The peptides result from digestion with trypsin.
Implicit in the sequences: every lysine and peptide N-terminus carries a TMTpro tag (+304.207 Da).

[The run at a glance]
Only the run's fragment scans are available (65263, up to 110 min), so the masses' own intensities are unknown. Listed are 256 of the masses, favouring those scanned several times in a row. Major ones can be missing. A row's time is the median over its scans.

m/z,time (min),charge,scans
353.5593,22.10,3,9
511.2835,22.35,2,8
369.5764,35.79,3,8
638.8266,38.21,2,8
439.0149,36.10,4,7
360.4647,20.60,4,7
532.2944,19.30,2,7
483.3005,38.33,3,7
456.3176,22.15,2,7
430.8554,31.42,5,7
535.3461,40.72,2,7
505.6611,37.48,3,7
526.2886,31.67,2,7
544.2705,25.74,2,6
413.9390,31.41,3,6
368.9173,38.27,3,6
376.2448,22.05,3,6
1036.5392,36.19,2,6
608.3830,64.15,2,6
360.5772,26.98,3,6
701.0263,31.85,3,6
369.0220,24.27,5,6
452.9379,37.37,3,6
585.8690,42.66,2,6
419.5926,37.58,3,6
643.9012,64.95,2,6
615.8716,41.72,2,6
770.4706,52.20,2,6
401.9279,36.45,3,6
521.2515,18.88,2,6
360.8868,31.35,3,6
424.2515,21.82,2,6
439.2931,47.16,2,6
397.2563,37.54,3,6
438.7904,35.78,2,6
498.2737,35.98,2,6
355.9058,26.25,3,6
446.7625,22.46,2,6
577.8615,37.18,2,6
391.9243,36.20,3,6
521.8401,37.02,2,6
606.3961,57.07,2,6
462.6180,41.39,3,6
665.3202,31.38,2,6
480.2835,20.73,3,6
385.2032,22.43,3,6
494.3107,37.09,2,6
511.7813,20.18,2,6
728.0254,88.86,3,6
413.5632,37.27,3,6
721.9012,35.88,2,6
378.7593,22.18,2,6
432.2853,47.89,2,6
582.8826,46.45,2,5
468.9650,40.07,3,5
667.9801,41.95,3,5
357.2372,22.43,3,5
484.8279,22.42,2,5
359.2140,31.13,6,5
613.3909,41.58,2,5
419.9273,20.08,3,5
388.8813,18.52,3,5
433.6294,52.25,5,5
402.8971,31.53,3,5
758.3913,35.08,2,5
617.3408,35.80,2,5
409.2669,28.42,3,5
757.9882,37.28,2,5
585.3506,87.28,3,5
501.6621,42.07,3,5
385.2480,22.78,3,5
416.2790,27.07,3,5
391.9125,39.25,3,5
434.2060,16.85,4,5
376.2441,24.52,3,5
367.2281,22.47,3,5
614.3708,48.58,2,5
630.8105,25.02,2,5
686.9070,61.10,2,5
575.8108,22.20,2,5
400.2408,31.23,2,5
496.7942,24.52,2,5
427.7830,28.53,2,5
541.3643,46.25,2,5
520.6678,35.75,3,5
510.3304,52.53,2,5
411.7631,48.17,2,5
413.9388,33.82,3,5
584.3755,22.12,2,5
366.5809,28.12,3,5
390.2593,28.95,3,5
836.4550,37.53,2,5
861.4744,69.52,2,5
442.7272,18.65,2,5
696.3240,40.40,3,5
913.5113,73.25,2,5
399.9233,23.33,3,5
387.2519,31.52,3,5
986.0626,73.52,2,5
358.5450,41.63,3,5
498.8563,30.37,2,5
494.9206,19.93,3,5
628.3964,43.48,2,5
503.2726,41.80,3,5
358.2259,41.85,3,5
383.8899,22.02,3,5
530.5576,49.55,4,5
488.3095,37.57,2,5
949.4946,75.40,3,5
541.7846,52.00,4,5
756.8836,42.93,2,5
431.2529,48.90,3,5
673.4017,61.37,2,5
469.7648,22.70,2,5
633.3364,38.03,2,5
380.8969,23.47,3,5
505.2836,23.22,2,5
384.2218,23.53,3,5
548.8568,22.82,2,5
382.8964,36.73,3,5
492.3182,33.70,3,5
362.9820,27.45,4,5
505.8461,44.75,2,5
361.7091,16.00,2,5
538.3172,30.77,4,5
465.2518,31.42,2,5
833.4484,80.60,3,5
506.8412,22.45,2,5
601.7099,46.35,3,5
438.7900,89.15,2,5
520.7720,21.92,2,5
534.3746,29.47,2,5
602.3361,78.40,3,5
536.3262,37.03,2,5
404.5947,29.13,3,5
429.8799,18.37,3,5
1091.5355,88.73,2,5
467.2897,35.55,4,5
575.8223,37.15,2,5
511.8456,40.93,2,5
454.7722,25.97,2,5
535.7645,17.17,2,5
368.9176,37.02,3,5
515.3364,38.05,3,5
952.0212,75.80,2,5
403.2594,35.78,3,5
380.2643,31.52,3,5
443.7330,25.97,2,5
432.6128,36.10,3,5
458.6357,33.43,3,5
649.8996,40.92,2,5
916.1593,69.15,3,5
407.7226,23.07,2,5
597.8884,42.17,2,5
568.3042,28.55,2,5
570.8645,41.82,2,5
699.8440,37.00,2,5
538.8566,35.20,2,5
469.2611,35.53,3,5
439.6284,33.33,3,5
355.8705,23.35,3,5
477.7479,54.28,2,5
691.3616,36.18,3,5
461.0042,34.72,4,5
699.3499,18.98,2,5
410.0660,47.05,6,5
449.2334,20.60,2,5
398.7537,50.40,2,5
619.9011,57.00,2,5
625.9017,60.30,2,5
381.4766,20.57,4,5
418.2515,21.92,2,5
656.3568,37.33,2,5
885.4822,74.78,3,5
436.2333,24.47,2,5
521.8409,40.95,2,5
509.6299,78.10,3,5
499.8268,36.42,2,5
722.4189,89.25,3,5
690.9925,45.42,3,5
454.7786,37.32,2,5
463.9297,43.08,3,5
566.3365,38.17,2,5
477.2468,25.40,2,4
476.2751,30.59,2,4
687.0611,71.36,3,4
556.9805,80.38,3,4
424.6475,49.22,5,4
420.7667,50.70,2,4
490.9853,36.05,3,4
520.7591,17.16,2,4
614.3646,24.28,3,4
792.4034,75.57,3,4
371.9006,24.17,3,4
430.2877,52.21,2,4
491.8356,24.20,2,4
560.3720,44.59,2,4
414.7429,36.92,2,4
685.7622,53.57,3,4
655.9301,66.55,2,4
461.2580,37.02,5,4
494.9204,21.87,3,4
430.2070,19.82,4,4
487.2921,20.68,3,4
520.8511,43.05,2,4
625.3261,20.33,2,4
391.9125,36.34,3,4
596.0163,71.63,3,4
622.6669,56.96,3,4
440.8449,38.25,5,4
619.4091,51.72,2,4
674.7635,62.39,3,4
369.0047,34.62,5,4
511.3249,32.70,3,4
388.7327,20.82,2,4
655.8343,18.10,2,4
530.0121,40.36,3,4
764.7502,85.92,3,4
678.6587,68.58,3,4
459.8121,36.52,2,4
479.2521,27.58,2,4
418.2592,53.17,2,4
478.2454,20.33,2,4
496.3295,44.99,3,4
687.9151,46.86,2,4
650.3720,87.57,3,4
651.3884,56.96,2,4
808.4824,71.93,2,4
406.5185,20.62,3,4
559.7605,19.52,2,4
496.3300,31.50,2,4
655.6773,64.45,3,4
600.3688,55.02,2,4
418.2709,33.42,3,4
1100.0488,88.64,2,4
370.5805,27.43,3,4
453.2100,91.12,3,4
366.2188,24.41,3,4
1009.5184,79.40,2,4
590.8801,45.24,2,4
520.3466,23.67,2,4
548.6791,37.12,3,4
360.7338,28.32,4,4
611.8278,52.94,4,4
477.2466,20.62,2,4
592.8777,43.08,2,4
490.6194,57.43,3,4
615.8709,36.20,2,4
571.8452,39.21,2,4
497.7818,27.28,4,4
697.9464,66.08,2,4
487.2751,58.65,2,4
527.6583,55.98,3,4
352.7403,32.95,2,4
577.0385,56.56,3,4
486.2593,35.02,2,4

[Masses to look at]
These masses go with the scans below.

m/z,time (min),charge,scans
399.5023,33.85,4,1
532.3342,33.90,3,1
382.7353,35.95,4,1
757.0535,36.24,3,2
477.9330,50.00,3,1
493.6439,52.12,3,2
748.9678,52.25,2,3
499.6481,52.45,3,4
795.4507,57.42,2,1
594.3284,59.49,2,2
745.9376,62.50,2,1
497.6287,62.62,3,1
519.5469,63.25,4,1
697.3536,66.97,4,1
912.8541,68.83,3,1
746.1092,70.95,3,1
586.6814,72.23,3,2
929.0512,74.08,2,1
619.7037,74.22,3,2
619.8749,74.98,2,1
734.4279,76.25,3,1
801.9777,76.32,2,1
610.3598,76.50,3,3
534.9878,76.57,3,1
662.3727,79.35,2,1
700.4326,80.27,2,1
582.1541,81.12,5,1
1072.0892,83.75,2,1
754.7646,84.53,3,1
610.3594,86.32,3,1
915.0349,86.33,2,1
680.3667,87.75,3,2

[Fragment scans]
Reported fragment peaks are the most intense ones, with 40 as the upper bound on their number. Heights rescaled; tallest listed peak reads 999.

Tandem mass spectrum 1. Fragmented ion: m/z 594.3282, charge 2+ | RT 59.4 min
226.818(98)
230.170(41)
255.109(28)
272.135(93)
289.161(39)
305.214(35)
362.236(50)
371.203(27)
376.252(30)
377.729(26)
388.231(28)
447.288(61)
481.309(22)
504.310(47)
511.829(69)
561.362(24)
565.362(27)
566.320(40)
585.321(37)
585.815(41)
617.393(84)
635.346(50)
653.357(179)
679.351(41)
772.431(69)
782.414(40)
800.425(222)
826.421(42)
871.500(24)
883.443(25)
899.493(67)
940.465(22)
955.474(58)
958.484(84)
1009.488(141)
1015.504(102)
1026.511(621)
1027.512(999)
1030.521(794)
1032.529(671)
Peak identities:
y2+ +NR: 289.161
y3+ +V: 388.231
y6+ +GSF: 679.351
y7+ +F: 826.421
b1+ +G: 362.236
b3+ +FG: 566.320
b4+ +S: 653.357
b5+ +F: 800.425
b6+ +V: 899.493
y2-NH3+: 272.135
y3-NH3+: 371.203
b4-H2O+: 635.346
b5-H2O+: 782.414
a2+: 481.309
a5+: 772.431
a6+: 871.500
p-H2O++: 585.321
p-NH3++: 585.815
whole tag: 305.214
Best match: GFGSFVNR [confident]

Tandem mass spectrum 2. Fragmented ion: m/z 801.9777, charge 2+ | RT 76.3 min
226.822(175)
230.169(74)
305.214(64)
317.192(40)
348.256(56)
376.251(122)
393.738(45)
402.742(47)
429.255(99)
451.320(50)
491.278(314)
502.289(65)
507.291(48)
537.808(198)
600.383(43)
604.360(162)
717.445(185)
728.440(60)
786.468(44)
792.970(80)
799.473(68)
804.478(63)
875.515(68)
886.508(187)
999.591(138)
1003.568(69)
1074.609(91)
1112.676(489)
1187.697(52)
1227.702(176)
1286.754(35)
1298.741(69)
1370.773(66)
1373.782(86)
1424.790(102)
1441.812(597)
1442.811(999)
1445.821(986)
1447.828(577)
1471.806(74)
Peak identities:
y3+ +AAR: 317.192
y6+ +ALV: 600.383
y7+ +Q: 728.440
y8+ +A: 799.473
y9+ +S: 886.508
y10+ +L: 999.591
y11+ +L: 1112.676
y12+ +D: 1227.702
b1+ +A: 376.251
b2+ +D: 491.278
b3+ +L: 604.360
b4+ +L: 717.445
b5+ +S: 804.478
b6+ +A: 875.515
b7+ +Q: 1003.568
b8+ +A: 1074.609
b9+ +L: 1187.697
b10+ +V: 1286.754
b5-H2O+: 786.468
a1+: 348.256
p-H2O++: 792.970
whole tag: 305.214
Best match: ADLLSAQALVAAR [confident]

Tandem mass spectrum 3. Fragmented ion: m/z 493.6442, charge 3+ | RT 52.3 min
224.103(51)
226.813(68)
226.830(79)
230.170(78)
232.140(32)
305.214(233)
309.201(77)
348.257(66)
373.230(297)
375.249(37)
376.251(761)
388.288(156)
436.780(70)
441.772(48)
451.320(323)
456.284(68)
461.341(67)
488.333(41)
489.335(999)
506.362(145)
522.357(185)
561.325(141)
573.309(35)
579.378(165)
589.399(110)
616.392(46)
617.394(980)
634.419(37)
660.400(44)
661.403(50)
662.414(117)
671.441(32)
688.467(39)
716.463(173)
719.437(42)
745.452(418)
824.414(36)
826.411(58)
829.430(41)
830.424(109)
Peak identities:
y1+ +K: 451.320
y2+ +A: 522.357
y3+ +G: 579.378
y4+ +T[-18.0106]: 662.414
b1+ +A: 376.251
b2+ +I: 489.335
b3+ +Q: 617.394
b4+ +V: 716.463
y5-H2O+: 745.452
y5-H2O++: 373.230
a1+: 348.257
a2+: 461.341
a3+: 589.399
a4+: 688.467
whole tag: 305.214
Best match: AIQVTT[-18.0106]GAK [leaning]; or AIQVT[-18.0106]TGAK [doubtful]

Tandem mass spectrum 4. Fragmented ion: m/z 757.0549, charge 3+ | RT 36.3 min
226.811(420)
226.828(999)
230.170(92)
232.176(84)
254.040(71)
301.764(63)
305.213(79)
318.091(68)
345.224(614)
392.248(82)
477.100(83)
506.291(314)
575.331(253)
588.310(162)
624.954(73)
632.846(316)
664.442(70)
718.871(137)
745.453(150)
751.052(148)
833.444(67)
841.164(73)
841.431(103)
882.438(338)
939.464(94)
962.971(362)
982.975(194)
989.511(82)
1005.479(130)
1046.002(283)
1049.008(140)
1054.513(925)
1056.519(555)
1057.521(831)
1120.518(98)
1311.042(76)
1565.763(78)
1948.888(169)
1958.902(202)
Peak identities:
y3+ +VAR: 345.224
y5+ +QD: 588.310
y7++ +KE: 575.331
y8++ +D: 632.846
y10++ +GD: 718.871
y11+ +E: 1565.763
y13++ +PT: 882.438
y14++ +N: 939.464
b1+ +S: 392.248
b2+ +N: 506.291
b5+ +PTE: 833.444
b7+ +GD: 1005.479
b8+ +D: 1120.518
b10++ +KE: 841.431
b12++ +QD: 962.971
p-H2O+++: 751.052
whole tag: 305.213
Best match: SNPTEGDDKEQDVAR [confident]

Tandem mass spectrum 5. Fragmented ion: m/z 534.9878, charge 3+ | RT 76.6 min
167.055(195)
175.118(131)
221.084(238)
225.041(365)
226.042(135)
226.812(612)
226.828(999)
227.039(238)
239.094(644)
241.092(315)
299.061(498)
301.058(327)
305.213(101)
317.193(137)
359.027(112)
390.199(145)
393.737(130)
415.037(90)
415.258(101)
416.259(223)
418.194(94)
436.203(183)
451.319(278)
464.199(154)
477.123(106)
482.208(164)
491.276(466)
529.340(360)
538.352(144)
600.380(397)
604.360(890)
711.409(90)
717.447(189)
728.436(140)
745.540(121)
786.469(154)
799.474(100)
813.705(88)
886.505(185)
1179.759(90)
Same neutral mass as scan 2, at another charge and at about the same time. Shared peaks include that scan's b2+, b3+, b4+, y3+, y6+, y7+, y8+ and y9+.
Peak identities:
y1+ +R: 175.118
y3+ +AA: 317.193
y4+ +V: 416.259
y5+ +L: 529.340
y6+ +A: 600.380
y7+ +Q: 728.436
y8+ +A: 799.474
y9+ +S: 886.505
b2+ +AD: 491.276
b3+ +L: 604.360
b4+ +L: 717.447
y7-NH3+: 711.409
b5-H2O+: 786.469
whole tag: 305.213
Best match: ADLLSAQALVAAR [confident]

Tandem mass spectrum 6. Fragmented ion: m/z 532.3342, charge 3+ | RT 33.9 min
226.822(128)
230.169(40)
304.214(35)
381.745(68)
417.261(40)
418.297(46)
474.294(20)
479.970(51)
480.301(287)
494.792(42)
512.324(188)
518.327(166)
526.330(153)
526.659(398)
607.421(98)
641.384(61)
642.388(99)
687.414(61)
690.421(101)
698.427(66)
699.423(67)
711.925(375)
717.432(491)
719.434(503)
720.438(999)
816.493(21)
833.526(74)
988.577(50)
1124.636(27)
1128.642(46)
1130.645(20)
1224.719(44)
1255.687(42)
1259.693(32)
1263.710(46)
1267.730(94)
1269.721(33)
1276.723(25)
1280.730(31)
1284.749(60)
Peak identities:
y2+ +KR: 607.421
y2++: 304.214
y4+ +PE: 833.526
y4++: 417.261
b1+ +L: 418.297
b4++ +STR: 381.745
b6+ +PE: 988.577
b6++: 494.792
y3-NH3+: 719.434
y4-NH3+: 816.493
p-H2O+++: 526.330
p-NH3+++: 526.659
Best match: LSTRPEKR [leaning]

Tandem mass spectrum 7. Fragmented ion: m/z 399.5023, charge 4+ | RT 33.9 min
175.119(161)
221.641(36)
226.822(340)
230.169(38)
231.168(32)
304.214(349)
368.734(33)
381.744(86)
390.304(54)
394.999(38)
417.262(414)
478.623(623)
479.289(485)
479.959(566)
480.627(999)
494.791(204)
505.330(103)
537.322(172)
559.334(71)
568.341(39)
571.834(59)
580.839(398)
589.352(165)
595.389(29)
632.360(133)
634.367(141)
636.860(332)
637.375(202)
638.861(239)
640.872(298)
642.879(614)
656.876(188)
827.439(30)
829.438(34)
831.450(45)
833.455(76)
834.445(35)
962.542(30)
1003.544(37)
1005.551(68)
Peak identities:
y1+ +R: 175.119
y2++ +K: 304.214
y3++ +E: 368.734
y4++ +P: 417.262
y7++ +STR: 589.352
b2+ +LS: 505.330
b4++ +TR: 381.744
b6++ +PE: 494.791
y6-NH3++: 537.322
y7-NH3++: 580.839
a1+: 390.304
p-H2O++++: 394.999
Best match: LSTRPEKR [confident]

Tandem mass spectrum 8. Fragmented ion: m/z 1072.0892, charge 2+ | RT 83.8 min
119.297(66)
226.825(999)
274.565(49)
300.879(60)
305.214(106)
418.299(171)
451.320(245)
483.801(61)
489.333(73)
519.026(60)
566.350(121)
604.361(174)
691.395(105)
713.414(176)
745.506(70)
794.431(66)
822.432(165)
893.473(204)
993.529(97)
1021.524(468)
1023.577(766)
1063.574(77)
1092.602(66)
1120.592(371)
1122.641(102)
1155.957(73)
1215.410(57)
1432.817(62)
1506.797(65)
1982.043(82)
Peak identities:
y1+ +K: 451.320
y2+ +D: 566.350
y3+ +F: 713.414
y6+ +PNV: 1023.577
y7+ +V: 1122.641
b1+ +L: 418.299
b2+ +A: 489.333
b3+ +D: 604.361
b4+ +S: 691.395
b5+ +M: 822.432
b6+ +A: 893.473
b7+ +Q: 1021.524
b8+ +V: 1120.592
a7+: 993.529
a8+: 1092.602
p-NH3++: 1063.574
whole tag: 305.214
Best match: LADSMAQVPNVFDK [confident]

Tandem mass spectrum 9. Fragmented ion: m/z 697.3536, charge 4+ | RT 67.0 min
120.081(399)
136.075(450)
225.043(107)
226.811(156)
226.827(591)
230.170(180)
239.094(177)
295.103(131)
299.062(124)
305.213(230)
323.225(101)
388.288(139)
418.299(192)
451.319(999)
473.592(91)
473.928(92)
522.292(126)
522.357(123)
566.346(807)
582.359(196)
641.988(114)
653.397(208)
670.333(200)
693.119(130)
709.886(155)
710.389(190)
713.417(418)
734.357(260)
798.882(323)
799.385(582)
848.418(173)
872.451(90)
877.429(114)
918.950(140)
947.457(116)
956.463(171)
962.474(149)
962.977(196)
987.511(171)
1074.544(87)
Peak identities:
y1+ +K: 451.319
y2+ +D: 566.346
y3+ +F: 713.417
b6+: 987.511
b7+ +S: 1074.544
b9++ +HQ: 670.333
b10++ +Q: 734.357
b11++ +E: 798.882
b12++ +V: 848.418
b15-NH3++: 947.457
imm. F: 120.081
imm. Y: 136.075
whole tag: 305.213
b11++ M+1: 799.385
Best match: DGYTFVSHQQEVGTGYFDK [confident]

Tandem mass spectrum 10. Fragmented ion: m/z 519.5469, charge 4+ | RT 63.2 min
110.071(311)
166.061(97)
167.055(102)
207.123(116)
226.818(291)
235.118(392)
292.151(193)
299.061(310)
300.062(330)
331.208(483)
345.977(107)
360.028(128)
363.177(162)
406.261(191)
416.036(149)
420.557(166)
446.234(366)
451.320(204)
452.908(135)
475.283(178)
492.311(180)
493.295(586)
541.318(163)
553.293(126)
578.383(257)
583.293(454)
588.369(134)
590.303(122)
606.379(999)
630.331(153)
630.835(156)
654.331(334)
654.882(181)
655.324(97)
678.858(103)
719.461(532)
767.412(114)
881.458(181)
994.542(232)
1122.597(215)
Peak identities:
y3+ +VGR: 331.208
y4+ +D: 446.234
y5+ +H: 583.293
y5++: 292.151
y6+ +A: 654.331
y7+ +I: 767.412
y8+ +N: 881.458
y9+ +L: 994.542
y10+ +Q: 1122.597
y11++ +H: 630.331
y11+++: 420.557
y12++ +P: 678.858
y12+++: 452.908
b1+ +T: 406.261
b2+ +S: 493.295
b3+ +L: 606.379
b4+ +I: 719.461
b7++ +PHQ: 541.318
b9++ +LN: 654.882
y10-NH3++: 553.293
b2-H2O+: 475.283
b3-H2O+: 588.369
a3+: 578.383
int PH-CO: 207.123
int PH: 235.118
int PHQ: 363.177
int PHQLN: 590.303
imm. H: 110.071
y11++ M+1: 630.835
Best match: TSLIPHQLNIAHDVGR [confident]

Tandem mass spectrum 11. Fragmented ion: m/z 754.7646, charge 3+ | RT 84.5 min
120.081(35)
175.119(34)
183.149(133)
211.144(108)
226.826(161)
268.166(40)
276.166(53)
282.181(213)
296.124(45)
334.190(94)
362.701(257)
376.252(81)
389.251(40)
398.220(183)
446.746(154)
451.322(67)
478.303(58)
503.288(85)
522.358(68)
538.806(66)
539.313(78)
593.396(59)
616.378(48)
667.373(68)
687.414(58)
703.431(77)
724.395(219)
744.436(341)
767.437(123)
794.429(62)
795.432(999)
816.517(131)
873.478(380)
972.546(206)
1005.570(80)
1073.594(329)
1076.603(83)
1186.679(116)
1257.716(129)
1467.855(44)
Peak identities:
y1+ +R: 175.119
y2+ +T: 276.166
y3+ +L: 389.251
y5+ +NI: 616.378
y6+ +A: 687.414
y7+ +G: 744.436
y8+ +E: 873.478
y9+ +V: 972.546
y10+ +T: 1073.594
y11+ +I: 1186.679
y12+ +A: 1257.716
y14+ +PI: 1467.855
b1+ +A: 376.252
b2+ +Y: 539.313
b3+ +Q: 667.373
b4+ +G: 724.395
b5+ +A: 795.432
b7+ +PI: 1005.570
b8+ +A: 1076.603
a5+: 767.437
int PI-CO: 183.149
int PI: 211.144
int API: 282.181
Best match: AYQGAPIAITVEGANILTR [confident]

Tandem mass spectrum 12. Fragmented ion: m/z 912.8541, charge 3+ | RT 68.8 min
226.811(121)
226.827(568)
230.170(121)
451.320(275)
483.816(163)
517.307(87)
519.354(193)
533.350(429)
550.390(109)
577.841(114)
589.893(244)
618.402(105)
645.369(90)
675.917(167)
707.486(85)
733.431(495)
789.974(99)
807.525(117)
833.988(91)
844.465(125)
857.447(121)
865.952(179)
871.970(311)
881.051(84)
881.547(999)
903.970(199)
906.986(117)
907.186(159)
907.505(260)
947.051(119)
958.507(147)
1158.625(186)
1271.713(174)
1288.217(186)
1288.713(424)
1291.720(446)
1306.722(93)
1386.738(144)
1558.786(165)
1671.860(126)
Peak identities:
y5+: 517.307
y6+ +Q: 645.369
y8+ +AQ: 844.465
y9+ +N: 958.507
y11+ +SL: 1158.625
y12+ +L: 1271.713
y13+ +D: 1386.738
y15+ +GD: 1558.786
y16+ +L: 1671.860
b4++: 483.816
b5++ +V: 533.350
b6++ +L: 589.893
b7++ +G: 618.402
b8++ +D: 675.917
b9++ +D: 733.431
b10++ +L: 789.974
b13++ +SLN: 947.051
p-NH3+++: 907.186
Best match: KTAGVLGDDLSLNAQQVSGVR [confident]

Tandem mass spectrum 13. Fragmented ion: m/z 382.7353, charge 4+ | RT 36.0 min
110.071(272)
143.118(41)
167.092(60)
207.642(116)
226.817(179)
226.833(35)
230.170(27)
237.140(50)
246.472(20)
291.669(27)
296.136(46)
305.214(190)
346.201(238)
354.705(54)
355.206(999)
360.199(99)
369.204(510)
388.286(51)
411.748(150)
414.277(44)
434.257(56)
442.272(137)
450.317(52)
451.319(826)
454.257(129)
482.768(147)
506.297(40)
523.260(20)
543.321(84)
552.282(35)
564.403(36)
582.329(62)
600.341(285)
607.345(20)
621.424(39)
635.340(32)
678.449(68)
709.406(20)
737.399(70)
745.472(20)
Peak identities:
y1+ +K: 451.319
y2+ +I: 564.403
y3+ +G: 621.424
y4+ +G: 678.449
b1+ +H: 442.272
b2+ +T: 543.321
b3+ +G: 600.341
b4+ +H: 737.399
b4++: 369.204
b4+++: 246.472
b6++ +IG: 454.257
b7++ +G: 482.768
b3-H2O+: 582.329
b3-H2O++: 291.669
b4-H2O++: 360.199
a1+: 414.277
a4+: 709.406
int TGH: 296.136
imm. H: 110.071
whole tag: 305.214
Best match: HTGHIGGIK [confident]

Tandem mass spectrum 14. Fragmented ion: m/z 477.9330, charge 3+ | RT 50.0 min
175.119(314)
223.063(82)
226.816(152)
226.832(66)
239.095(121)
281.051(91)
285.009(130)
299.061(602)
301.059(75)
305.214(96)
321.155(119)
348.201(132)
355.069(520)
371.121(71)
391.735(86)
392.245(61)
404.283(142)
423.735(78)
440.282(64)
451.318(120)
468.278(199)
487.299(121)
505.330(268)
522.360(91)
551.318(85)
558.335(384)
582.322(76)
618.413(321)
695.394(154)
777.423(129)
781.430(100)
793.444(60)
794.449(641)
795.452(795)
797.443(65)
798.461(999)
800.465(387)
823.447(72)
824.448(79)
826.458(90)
Peak identities:
y1+ +R: 175.119
y4+ +AQI: 487.299
y5+ +A: 558.335
y6+ +H: 695.394
y6++: 348.201
b1+ +V: 404.283
b2+ +M[+15.9949]: 551.318
whole tag: 305.214
Best match: VM[+15.9949]WHAAQIR [confident]

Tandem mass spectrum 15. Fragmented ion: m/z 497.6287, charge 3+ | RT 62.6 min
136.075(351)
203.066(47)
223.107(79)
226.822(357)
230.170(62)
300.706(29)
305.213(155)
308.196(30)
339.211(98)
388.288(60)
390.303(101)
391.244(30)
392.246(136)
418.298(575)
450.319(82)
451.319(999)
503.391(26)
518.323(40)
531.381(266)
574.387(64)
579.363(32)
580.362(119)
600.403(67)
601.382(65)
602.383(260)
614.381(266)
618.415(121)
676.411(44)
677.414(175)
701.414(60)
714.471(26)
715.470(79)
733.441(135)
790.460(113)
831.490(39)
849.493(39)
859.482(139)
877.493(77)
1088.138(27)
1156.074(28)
Peak identities:
y1+ +K: 451.319
y2+ +Y: 614.381
y3+ +S: 701.414
b1+ +L: 418.298
b2+ +L: 531.381
b3+ +S: 618.415
b4+ +D: 733.441
b5+ +G: 790.460
b6+ +S: 877.493
b3-H2O+: 600.403
b6-H2O+: 859.482
a1+: 390.303
a2+: 503.391
a6+: 849.493
int SD: 203.066
imm. Y: 136.075
whole tag: 305.213
Best match: LLSDGSYK [confident]

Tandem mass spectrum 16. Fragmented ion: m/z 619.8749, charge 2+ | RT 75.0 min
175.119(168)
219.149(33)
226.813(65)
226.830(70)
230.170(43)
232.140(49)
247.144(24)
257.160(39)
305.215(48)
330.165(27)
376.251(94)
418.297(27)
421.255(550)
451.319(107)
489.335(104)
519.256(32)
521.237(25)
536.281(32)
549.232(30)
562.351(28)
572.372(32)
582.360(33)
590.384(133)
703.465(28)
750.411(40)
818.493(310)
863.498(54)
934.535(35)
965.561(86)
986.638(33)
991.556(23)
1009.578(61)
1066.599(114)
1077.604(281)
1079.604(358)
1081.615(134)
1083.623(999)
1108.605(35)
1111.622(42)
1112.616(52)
Peak identities:
y1+ +R: 175.119
y3+ +FV: 421.255
y4+ +D: 536.281
y6+ +TI: 750.411
y7+ +I: 863.498
b1+ +A: 376.251
b2+ +I: 489.335
b3+ +T: 590.384
b4+ +I: 703.465
b5+ +D: 818.493
b6+ +F: 965.561
y2-NH3+: 257.160
y4-NH3+: 519.256
b3-H2O+: 572.372
int TID: 330.165
whole tag: 305.215
Best match: AITIDFVR [confident]

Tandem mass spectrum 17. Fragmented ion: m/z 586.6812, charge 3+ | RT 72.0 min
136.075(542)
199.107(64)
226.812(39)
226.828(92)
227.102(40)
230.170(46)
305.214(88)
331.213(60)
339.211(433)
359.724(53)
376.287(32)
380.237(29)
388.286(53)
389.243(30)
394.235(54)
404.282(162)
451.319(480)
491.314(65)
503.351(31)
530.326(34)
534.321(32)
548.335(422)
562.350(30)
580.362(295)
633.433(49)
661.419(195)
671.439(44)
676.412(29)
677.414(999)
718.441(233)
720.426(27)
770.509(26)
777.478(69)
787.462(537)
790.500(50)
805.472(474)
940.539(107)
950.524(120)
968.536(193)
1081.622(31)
Peak identities:
y1+ +K: 451.319
y2+ +E: 580.362
y3+ +P: 677.414
y3++: 339.211
y4+ +L: 790.500
b1+ +V: 404.282
b2+ +S: 491.314
b3+ +G: 548.335
b4+ +I: 661.419
b5+ +G: 718.441
b6+ +S: 805.472
b7+ +Y: 968.536
b8+ +L: 1081.622
y2-H2O+: 562.350
b3-H2O+: 530.326
b6-H2O+: 787.462
b7-H2O+: 950.524
a1+: 376.287
a6+: 777.478
a7+: 940.539
int PE-CO: 199.107
int PE: 227.102
imm. Y: 136.075
whole tag: 305.214
Best match: VSGIGSYLPEK [confident]

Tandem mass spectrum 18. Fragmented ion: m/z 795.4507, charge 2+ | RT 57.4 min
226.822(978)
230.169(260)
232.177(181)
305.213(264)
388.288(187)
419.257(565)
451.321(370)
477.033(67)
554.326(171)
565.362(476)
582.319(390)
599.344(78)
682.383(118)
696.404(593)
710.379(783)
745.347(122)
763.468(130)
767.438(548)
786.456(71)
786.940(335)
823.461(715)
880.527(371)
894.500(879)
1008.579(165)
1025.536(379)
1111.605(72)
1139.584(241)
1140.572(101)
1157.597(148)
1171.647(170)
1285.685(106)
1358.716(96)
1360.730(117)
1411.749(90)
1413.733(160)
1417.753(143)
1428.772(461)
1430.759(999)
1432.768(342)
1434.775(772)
Peak identities:
y1+ +K: 451.321
y2+ +N: 565.362
y3+ +M: 696.404
y4+ +A: 767.438
y5+ +L: 880.527
y6+ +Q: 1008.579
y7+ +Y: 1171.647
b1+ +N: 419.257
b2+ +Y: 582.319
b3+ +Q: 710.379
b4+ +L: 823.461
b5+ +A: 894.500
b6+ +M: 1025.536
b7+ +N: 1139.584
a2+: 554.326
a3+: 682.383
p-NH3++: 786.940
whole tag: 305.213
Best match: NYQLAMNK [confident]

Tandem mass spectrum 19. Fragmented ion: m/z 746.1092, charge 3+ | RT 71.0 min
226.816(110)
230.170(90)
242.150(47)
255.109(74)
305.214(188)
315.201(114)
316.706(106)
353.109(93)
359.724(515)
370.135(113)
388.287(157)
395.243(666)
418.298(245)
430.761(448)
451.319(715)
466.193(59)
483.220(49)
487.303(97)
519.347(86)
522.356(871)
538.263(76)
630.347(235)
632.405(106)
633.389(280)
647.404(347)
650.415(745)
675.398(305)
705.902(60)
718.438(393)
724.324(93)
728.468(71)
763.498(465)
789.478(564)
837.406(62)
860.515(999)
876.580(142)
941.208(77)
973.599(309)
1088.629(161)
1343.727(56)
Peak identities:
y1+ +K: 451.319
y2+ +A: 522.356
y3+ +Q: 650.415
y4+ +I: 763.498
y5+ +L: 876.580
b1+ +I: 418.298
b2+ +T: 519.347
b3+ +Q: 647.404
b4+ +A: 718.438
b5+ +A: 789.478
b6+ +A: 860.515
b7+ +I: 973.599
b8+ +D: 1088.629
y3-H2O+: 632.405
y3-NH3+: 633.389
int IQ: 242.150
whole tag: 305.214
Best match: ITQAAAIDNGTLIQAK [confident]

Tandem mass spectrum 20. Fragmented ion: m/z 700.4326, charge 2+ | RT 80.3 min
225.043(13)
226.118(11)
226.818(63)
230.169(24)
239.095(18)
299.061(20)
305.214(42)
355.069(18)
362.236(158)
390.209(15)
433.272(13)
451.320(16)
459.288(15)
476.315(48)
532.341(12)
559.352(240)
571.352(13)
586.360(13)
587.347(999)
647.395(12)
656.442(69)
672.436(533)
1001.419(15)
Peak identities: no assignments
Best match: unknown

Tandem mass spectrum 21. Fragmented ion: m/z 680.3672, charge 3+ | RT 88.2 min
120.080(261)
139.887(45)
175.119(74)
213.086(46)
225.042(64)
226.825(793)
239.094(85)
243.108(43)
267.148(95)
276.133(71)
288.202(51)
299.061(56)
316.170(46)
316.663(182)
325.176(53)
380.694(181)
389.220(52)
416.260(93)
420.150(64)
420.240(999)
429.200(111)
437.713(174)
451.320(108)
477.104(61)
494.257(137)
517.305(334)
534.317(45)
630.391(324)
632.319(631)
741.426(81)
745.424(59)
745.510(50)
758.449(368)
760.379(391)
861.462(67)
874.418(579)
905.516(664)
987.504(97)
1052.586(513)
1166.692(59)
Peak identities:
y1+ +R: 175.119
y2+ +L: 288.202
y3+ +Q: 416.260
y4+ +T: 517.305
y5+ +I: 630.391
y6+ +Q: 758.449
y7+ +F: 905.516
y8+ +F: 1052.586
b1+ +D: 420.240
b3+ +PD: 632.319
b4+ +Q: 760.379
b5+ +N: 874.418
b6+ +L: 987.504
y6-NH3+: 741.426
int PD: 213.086
int QN: 243.108
int FQ: 276.133
imm. F: 120.080
Best match: DPDQNLFFQITQLR [confident]

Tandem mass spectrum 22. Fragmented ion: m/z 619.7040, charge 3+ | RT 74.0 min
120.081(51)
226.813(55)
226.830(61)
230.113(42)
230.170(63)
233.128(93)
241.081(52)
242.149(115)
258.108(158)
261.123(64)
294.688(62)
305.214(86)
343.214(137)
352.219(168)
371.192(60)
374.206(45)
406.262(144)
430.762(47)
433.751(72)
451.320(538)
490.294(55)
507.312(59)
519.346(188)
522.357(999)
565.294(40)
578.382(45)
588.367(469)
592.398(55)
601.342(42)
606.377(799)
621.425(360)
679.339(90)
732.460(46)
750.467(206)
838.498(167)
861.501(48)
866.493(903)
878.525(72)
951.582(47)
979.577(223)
Peak identities:
y1+ +K: 451.320
y2+ +A: 522.357
y3+ +V: 621.425
y4+ +E: 750.467
y5+ +Q: 878.525
b1+ +T: 406.262
b2+ +L: 519.346
b3+ +S: 606.377
b5+ +PY: 866.493
b6+ +L: 979.577
y4-H2O+: 732.460
y5-NH3+: 861.501
y5-H2O++: 430.762
b3-H2O+: 588.367
a3+: 578.382
a5+: 838.498
a6+: 951.582
int QE-CO: 230.113
int PY-CO: 233.128
int LQ: 242.149
int QE: 258.108
int PY: 261.123
int LQE: 371.192
int PYL: 374.206
whole tag: 305.214
Best match: TLSPYLQEVAK [confident]

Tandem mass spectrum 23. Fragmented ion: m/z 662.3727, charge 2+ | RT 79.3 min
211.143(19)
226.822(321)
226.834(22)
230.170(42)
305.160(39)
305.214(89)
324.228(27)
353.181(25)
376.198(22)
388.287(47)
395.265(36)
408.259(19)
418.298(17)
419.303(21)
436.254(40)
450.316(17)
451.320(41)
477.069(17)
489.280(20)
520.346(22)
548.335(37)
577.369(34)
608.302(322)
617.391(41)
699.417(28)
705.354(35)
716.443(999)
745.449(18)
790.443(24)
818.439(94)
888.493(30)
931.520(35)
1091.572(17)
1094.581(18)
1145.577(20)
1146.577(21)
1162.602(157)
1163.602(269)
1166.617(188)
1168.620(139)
Peak identities:
y6+: 716.443
y8+ +GD: 888.493
b1+ +M: 436.254
b3+ +GD: 608.302
b4+ +P: 705.354
b5+ +I: 818.439
b6+ +L: 931.520
y2-NH3+: 305.160
y3-NH3+: 376.198
y4-NH3+: 489.280
y6-NH3+: 699.417
a1+: 408.259
a5+: 790.443
int PI: 211.143
int PIL: 324.228
int PILA: 395.265
whole tag: 305.214
Best match: MGDPILAFR [confident]

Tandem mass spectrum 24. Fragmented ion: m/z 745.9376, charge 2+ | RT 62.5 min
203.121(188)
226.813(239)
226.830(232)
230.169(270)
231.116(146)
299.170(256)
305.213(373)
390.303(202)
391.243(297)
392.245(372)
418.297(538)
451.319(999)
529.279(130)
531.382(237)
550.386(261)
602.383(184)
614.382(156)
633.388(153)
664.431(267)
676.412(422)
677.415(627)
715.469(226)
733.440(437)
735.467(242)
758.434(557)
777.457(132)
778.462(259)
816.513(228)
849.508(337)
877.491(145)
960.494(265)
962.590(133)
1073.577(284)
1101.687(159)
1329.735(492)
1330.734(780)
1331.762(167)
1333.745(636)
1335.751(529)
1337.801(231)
Same neutral mass as scan 15, at another charge and at about the same time. Recurring here: scan 15's b1+, b2+, b4+, b6+, y1+ and y2+.
Peak identities:
y1+ +K: 451.319
y2+ +Y: 614.382
y4+ +GS: 758.434
y6+ +SD: 960.494
y7+ +L: 1073.577
b1+ +L: 418.297
b2+ +L: 531.382
b4+ +SD: 733.440
b6+ +GS: 877.491
a1+: 390.303
whole tag: 305.213
Best match: LLSDGSYK [confident]

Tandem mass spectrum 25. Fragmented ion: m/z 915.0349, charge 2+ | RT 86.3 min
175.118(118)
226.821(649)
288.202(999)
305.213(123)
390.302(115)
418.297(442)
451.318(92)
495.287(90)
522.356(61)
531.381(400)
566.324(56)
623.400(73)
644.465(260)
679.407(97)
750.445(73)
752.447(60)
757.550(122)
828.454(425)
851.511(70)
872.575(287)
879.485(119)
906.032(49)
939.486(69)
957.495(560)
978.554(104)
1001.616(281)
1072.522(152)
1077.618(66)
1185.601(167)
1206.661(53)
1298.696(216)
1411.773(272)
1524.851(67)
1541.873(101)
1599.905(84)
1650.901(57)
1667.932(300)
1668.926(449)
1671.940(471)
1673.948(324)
Peak identities:
y1+ +R: 175.118
y2+ +I: 288.202
y8+: 828.454
y9+ +E: 957.495
y10+ +D: 1072.522
y11+ +L: 1185.601
y12+ +L: 1298.696
y13+ +L: 1411.773
b1+ +L: 418.297
b2+ +L: 531.381
b3+ +L: 644.465
b4+ +L: 757.550
b5+ +D: 872.575
b6+ +E: 1001.616
b12+: 1541.873
y9-H2O+: 939.486
a1+: 390.302
p-H2O++: 906.032
whole tag: 305.213
Best match: LLLLDEPTAGVDIR [confident]

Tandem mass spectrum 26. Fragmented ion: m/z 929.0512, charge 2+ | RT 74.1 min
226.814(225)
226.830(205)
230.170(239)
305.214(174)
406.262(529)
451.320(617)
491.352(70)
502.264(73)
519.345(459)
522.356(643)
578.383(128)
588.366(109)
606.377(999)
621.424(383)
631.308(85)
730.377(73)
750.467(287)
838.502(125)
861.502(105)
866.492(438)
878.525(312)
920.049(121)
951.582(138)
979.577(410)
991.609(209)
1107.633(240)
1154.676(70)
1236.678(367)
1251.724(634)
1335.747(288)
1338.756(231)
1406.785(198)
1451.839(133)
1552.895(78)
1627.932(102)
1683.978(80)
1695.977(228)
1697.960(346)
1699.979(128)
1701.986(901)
The same neutral mass as scan 22, at another charge and at about the same time. Recurring here: scan 22's b3+, b5+, b6+, y1+, y2+, y3+, y4+ and y5+.
Peak identities:
y1+ +K: 451.320
y2+ +A: 522.356
y3+ +V: 621.424
y4+ +E: 750.467
y5+ +Q: 878.525
y6+ +L: 991.609
y7+ +Y: 1154.676
y8+ +P: 1251.724
y9+ +S: 1338.756
y10+ +L: 1451.839
b1+ +T: 406.262
b2+ +L: 519.345
b3+ +S: 606.377
b5+ +PY: 866.492
b6+ +L: 979.577
b7+ +Q: 1107.633
b8+ +E: 1236.678
b9+ +V: 1335.747
b10+ +A: 1406.785
y5-NH3+: 861.502
b3-H2O+: 588.366
a2+: 491.352
a3+: 578.383
a5+: 838.502
a6+: 951.582
p-H2O++: 920.049
int PYLQ: 502.264
int PYLQE: 631.308
int PYLQEV: 730.377
whole tag: 305.214
Best match: TLSPYLQEVAK [confident]

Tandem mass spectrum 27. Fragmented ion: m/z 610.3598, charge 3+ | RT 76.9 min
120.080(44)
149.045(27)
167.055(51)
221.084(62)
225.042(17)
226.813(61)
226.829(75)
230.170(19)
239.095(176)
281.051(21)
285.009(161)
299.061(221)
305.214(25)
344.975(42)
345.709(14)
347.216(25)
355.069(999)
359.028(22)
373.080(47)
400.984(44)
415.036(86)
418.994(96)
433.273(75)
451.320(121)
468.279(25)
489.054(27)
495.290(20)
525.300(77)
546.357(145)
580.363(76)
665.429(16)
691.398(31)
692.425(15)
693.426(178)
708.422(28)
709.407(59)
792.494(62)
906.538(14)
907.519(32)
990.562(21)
Peak identities:
y1+ +K: 451.320
y2+ +E: 580.363
y3+ +Q[+0.9840]: 709.407
b1+ +Q: 433.273
b2+ +L: 546.357
b3+ +F: 693.426
b4+ +V: 792.494
b5+ +N: 906.538
y3-H2O+: 691.398
b6-NH3+: 990.562
a3+: 665.429
imm. F: 120.080
whole tag: 305.214
Best match: QLFVNTLQ[+0.9840]EK [tentative]; or QLFVN[+0.9840]TLQEK [tentative]

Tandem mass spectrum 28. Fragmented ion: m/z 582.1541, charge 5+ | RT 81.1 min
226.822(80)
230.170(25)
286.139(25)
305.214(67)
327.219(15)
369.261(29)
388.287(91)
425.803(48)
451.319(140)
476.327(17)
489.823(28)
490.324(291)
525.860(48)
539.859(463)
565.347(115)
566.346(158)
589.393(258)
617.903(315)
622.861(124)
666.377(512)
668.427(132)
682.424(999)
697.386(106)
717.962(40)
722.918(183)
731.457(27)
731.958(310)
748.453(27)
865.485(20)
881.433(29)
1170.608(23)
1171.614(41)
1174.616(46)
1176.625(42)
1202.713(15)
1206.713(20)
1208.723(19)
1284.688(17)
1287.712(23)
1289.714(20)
Peak identities:
y1+ +K: 451.319
y2+ +D: 566.346
y3+ +M: 697.386
y4++ +K: 565.347
y5++ +D: 622.861
y6++ +S: 666.377
y7++ +I: 722.918
y10++ +GEV: 865.485
b1++ +K: 369.261
b2++ +I: 425.803
b3++ +E: 490.324
b4++ +V: 539.859
b5++ +V: 589.393
b6++ +G: 617.903
b7++ +E: 682.424
b8++ +V: 731.958
int VGE: 286.139
int ISDK: 748.453
whole tag: 305.214
Best match: KIEVVGEVISDKMDK [confident]

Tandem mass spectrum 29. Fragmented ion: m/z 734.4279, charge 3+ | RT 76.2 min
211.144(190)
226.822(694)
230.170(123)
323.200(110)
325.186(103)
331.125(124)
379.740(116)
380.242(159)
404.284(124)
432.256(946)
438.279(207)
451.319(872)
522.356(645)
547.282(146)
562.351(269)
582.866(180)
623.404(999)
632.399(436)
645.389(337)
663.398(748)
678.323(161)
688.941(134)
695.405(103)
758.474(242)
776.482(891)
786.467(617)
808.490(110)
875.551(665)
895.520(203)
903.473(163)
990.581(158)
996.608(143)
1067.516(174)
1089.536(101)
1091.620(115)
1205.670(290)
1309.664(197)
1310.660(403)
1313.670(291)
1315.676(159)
Peak identities:
y1+ +K: 451.319
y2+ +A: 522.356
y3+ +T: 623.404
y4+ +Y: 786.467
y6+ +PL: 996.608
b3+ +SGL: 562.351
b4+ +T: 663.398
b5+ +I: 776.482
b6+ +V: 875.551
b7+ +N[+0.9840]: 990.581
b8+ +T: 1091.620
b9+ +N: 1205.670
b4-H2O+: 645.389
b5-H2O+: 758.474
int PL: 211.144
int NPL: 325.186
int N[+0.9840]TN: 331.125
Best match: SGLTIVN[+0.9840]TNPLYTAK [confident]

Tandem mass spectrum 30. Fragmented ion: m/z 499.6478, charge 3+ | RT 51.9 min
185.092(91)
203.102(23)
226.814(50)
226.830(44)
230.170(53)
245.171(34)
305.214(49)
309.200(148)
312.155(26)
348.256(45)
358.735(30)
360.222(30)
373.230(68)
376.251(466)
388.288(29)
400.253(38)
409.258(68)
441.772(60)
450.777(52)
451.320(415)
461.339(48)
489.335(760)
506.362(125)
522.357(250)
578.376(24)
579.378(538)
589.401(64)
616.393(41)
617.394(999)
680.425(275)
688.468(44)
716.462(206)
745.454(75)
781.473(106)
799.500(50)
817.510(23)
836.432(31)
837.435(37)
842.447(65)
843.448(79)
Peak identities:
y1+ +K: 451.320
y2+ +A: 522.357
y3+ +G: 579.378
y4+ +T: 680.425
y5+ +T: 781.473
b1+ +A: 376.251
b2+ +I: 489.335
b3+ +Q: 617.394
b4+ +V: 716.462
b5+ +T: 817.510
b5-H2O+: 799.500
a1+: 348.256
a2+: 461.339
a3+: 589.401
a4+: 688.468
int TT-H2O: 185.092
int TT: 203.102
whole tag: 305.214
Best match: AIQVTTGAK [confident]

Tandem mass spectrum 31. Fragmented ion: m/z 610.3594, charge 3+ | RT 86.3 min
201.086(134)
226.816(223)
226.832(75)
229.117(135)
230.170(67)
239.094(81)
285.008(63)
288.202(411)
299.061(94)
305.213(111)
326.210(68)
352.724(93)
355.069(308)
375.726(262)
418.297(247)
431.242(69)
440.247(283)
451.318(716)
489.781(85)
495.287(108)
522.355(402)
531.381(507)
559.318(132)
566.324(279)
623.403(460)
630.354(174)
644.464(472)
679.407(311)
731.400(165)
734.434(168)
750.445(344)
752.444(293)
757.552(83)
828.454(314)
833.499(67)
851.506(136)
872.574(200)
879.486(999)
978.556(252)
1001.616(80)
The same neutral mass as scan 25, at another charge and at about the same time. The peaks in common include that scan's b1+, b2+, b3+, b4+, b5+, b6+, y2+ and y8+.
Peak identities:
y2+ +IR: 288.202
y5+ +GVD: 559.318
y6+ +A: 630.354
y7+ +T: 731.400
y8+ +P: 828.454
b1+ +L: 418.297
b2+ +L: 531.381
b3+ +L: 644.464
b4+ +L: 757.552
b5+ +D: 872.574
b6+ +E: 1001.616
whole tag: 305.213
Best match: LLLLDEPTAGVDIR [confident]

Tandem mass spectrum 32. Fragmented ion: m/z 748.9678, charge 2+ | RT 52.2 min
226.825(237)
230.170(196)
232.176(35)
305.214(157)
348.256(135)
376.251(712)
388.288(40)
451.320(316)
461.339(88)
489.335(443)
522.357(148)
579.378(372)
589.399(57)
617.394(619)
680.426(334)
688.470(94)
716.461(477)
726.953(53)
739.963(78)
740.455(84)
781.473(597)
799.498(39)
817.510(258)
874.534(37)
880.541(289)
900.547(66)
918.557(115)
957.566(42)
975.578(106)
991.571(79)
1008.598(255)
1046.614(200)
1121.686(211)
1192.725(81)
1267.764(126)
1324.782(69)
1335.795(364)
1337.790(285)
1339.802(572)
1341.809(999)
The same neutral mass as scan 30, at another charge and at about the same time. Shared peaks include that scan's b3+, b4+, b5+, y1+, y2+, y3+, y4+ and y5+.
Peak identities:
y1+ +K: 451.320
y2+ +A: 522.357
y3+ +G: 579.378
y4+ +T: 680.426
y5+ +T: 781.473
y6+ +V: 880.541
y7+ +Q: 1008.598
y8+ +I: 1121.686
b1+ +A: 376.251
b2+ +I: 489.335
b3+ +Q: 617.394
b4+ +V: 716.461
b5+ +T: 817.510
b6+ +T: 918.557
b7+ +G: 975.578
b8+ +A: 1046.614
y7-NH3+: 991.571
b5-H2O+: 799.498
b6-H2O+: 900.547
b7-H2O+: 957.566
a1+: 348.256
a2+: 461.339
a3+: 589.399
a4+: 688.470
p-H2O++: 739.963
p-NH3++: 740.455
whole tag: 305.214
Best match: AIQVTTGAK [confident]

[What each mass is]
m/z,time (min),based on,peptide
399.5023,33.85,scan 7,LSTRPEKR
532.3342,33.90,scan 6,LSTRPEKR (uncertain)
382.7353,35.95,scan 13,HTGHIGGIK
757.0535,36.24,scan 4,SNPTEGDDKEQDVAR
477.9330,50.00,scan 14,VM[+15.9949]WHAAQIR
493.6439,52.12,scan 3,AIQVTT[-18.0106]GAK (site uncertain)
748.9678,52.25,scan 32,AIQVTTGAK
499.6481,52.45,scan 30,AIQVTTGAK
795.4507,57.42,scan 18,NYQLAMNK
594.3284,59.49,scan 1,GFGSFVNR
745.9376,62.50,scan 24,LLSDGSYK
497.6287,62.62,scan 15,LLSDGSYK
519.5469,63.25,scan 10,TSLIPHQLNIAHDVGR
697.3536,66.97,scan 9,DGYTFVSHQQEVGTGYFDK
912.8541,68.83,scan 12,KTAGVLGDDLSLNAQQVSGVR
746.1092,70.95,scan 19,ITQAAAIDNGTLIQAK
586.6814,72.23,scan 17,VSGIGSYLPEK
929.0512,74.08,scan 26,TLSPYLQEVAK
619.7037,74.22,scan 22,TLSPYLQEVAK
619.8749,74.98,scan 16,AITIDFVR
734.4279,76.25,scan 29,SGLTIVN[+0.9840]TNPLYTAK
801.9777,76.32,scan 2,ADLLSAQALVAAR
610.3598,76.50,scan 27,QLFVNTLQ[+0.9840]EK (site uncertain)
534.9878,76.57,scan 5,ADLLSAQALVAAR
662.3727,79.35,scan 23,MGDPILAFR
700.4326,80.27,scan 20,no label
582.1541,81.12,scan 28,KIEVVGEVISDKMDK
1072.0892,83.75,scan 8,LADSMAQVPNVFDK
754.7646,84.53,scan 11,AYQGAPIAITVEGANILTR
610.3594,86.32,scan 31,LLLLDEPTAGVDIR
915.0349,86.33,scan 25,LLLLDEPTAGVDIR
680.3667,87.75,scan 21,DPDQNLFFQITQLR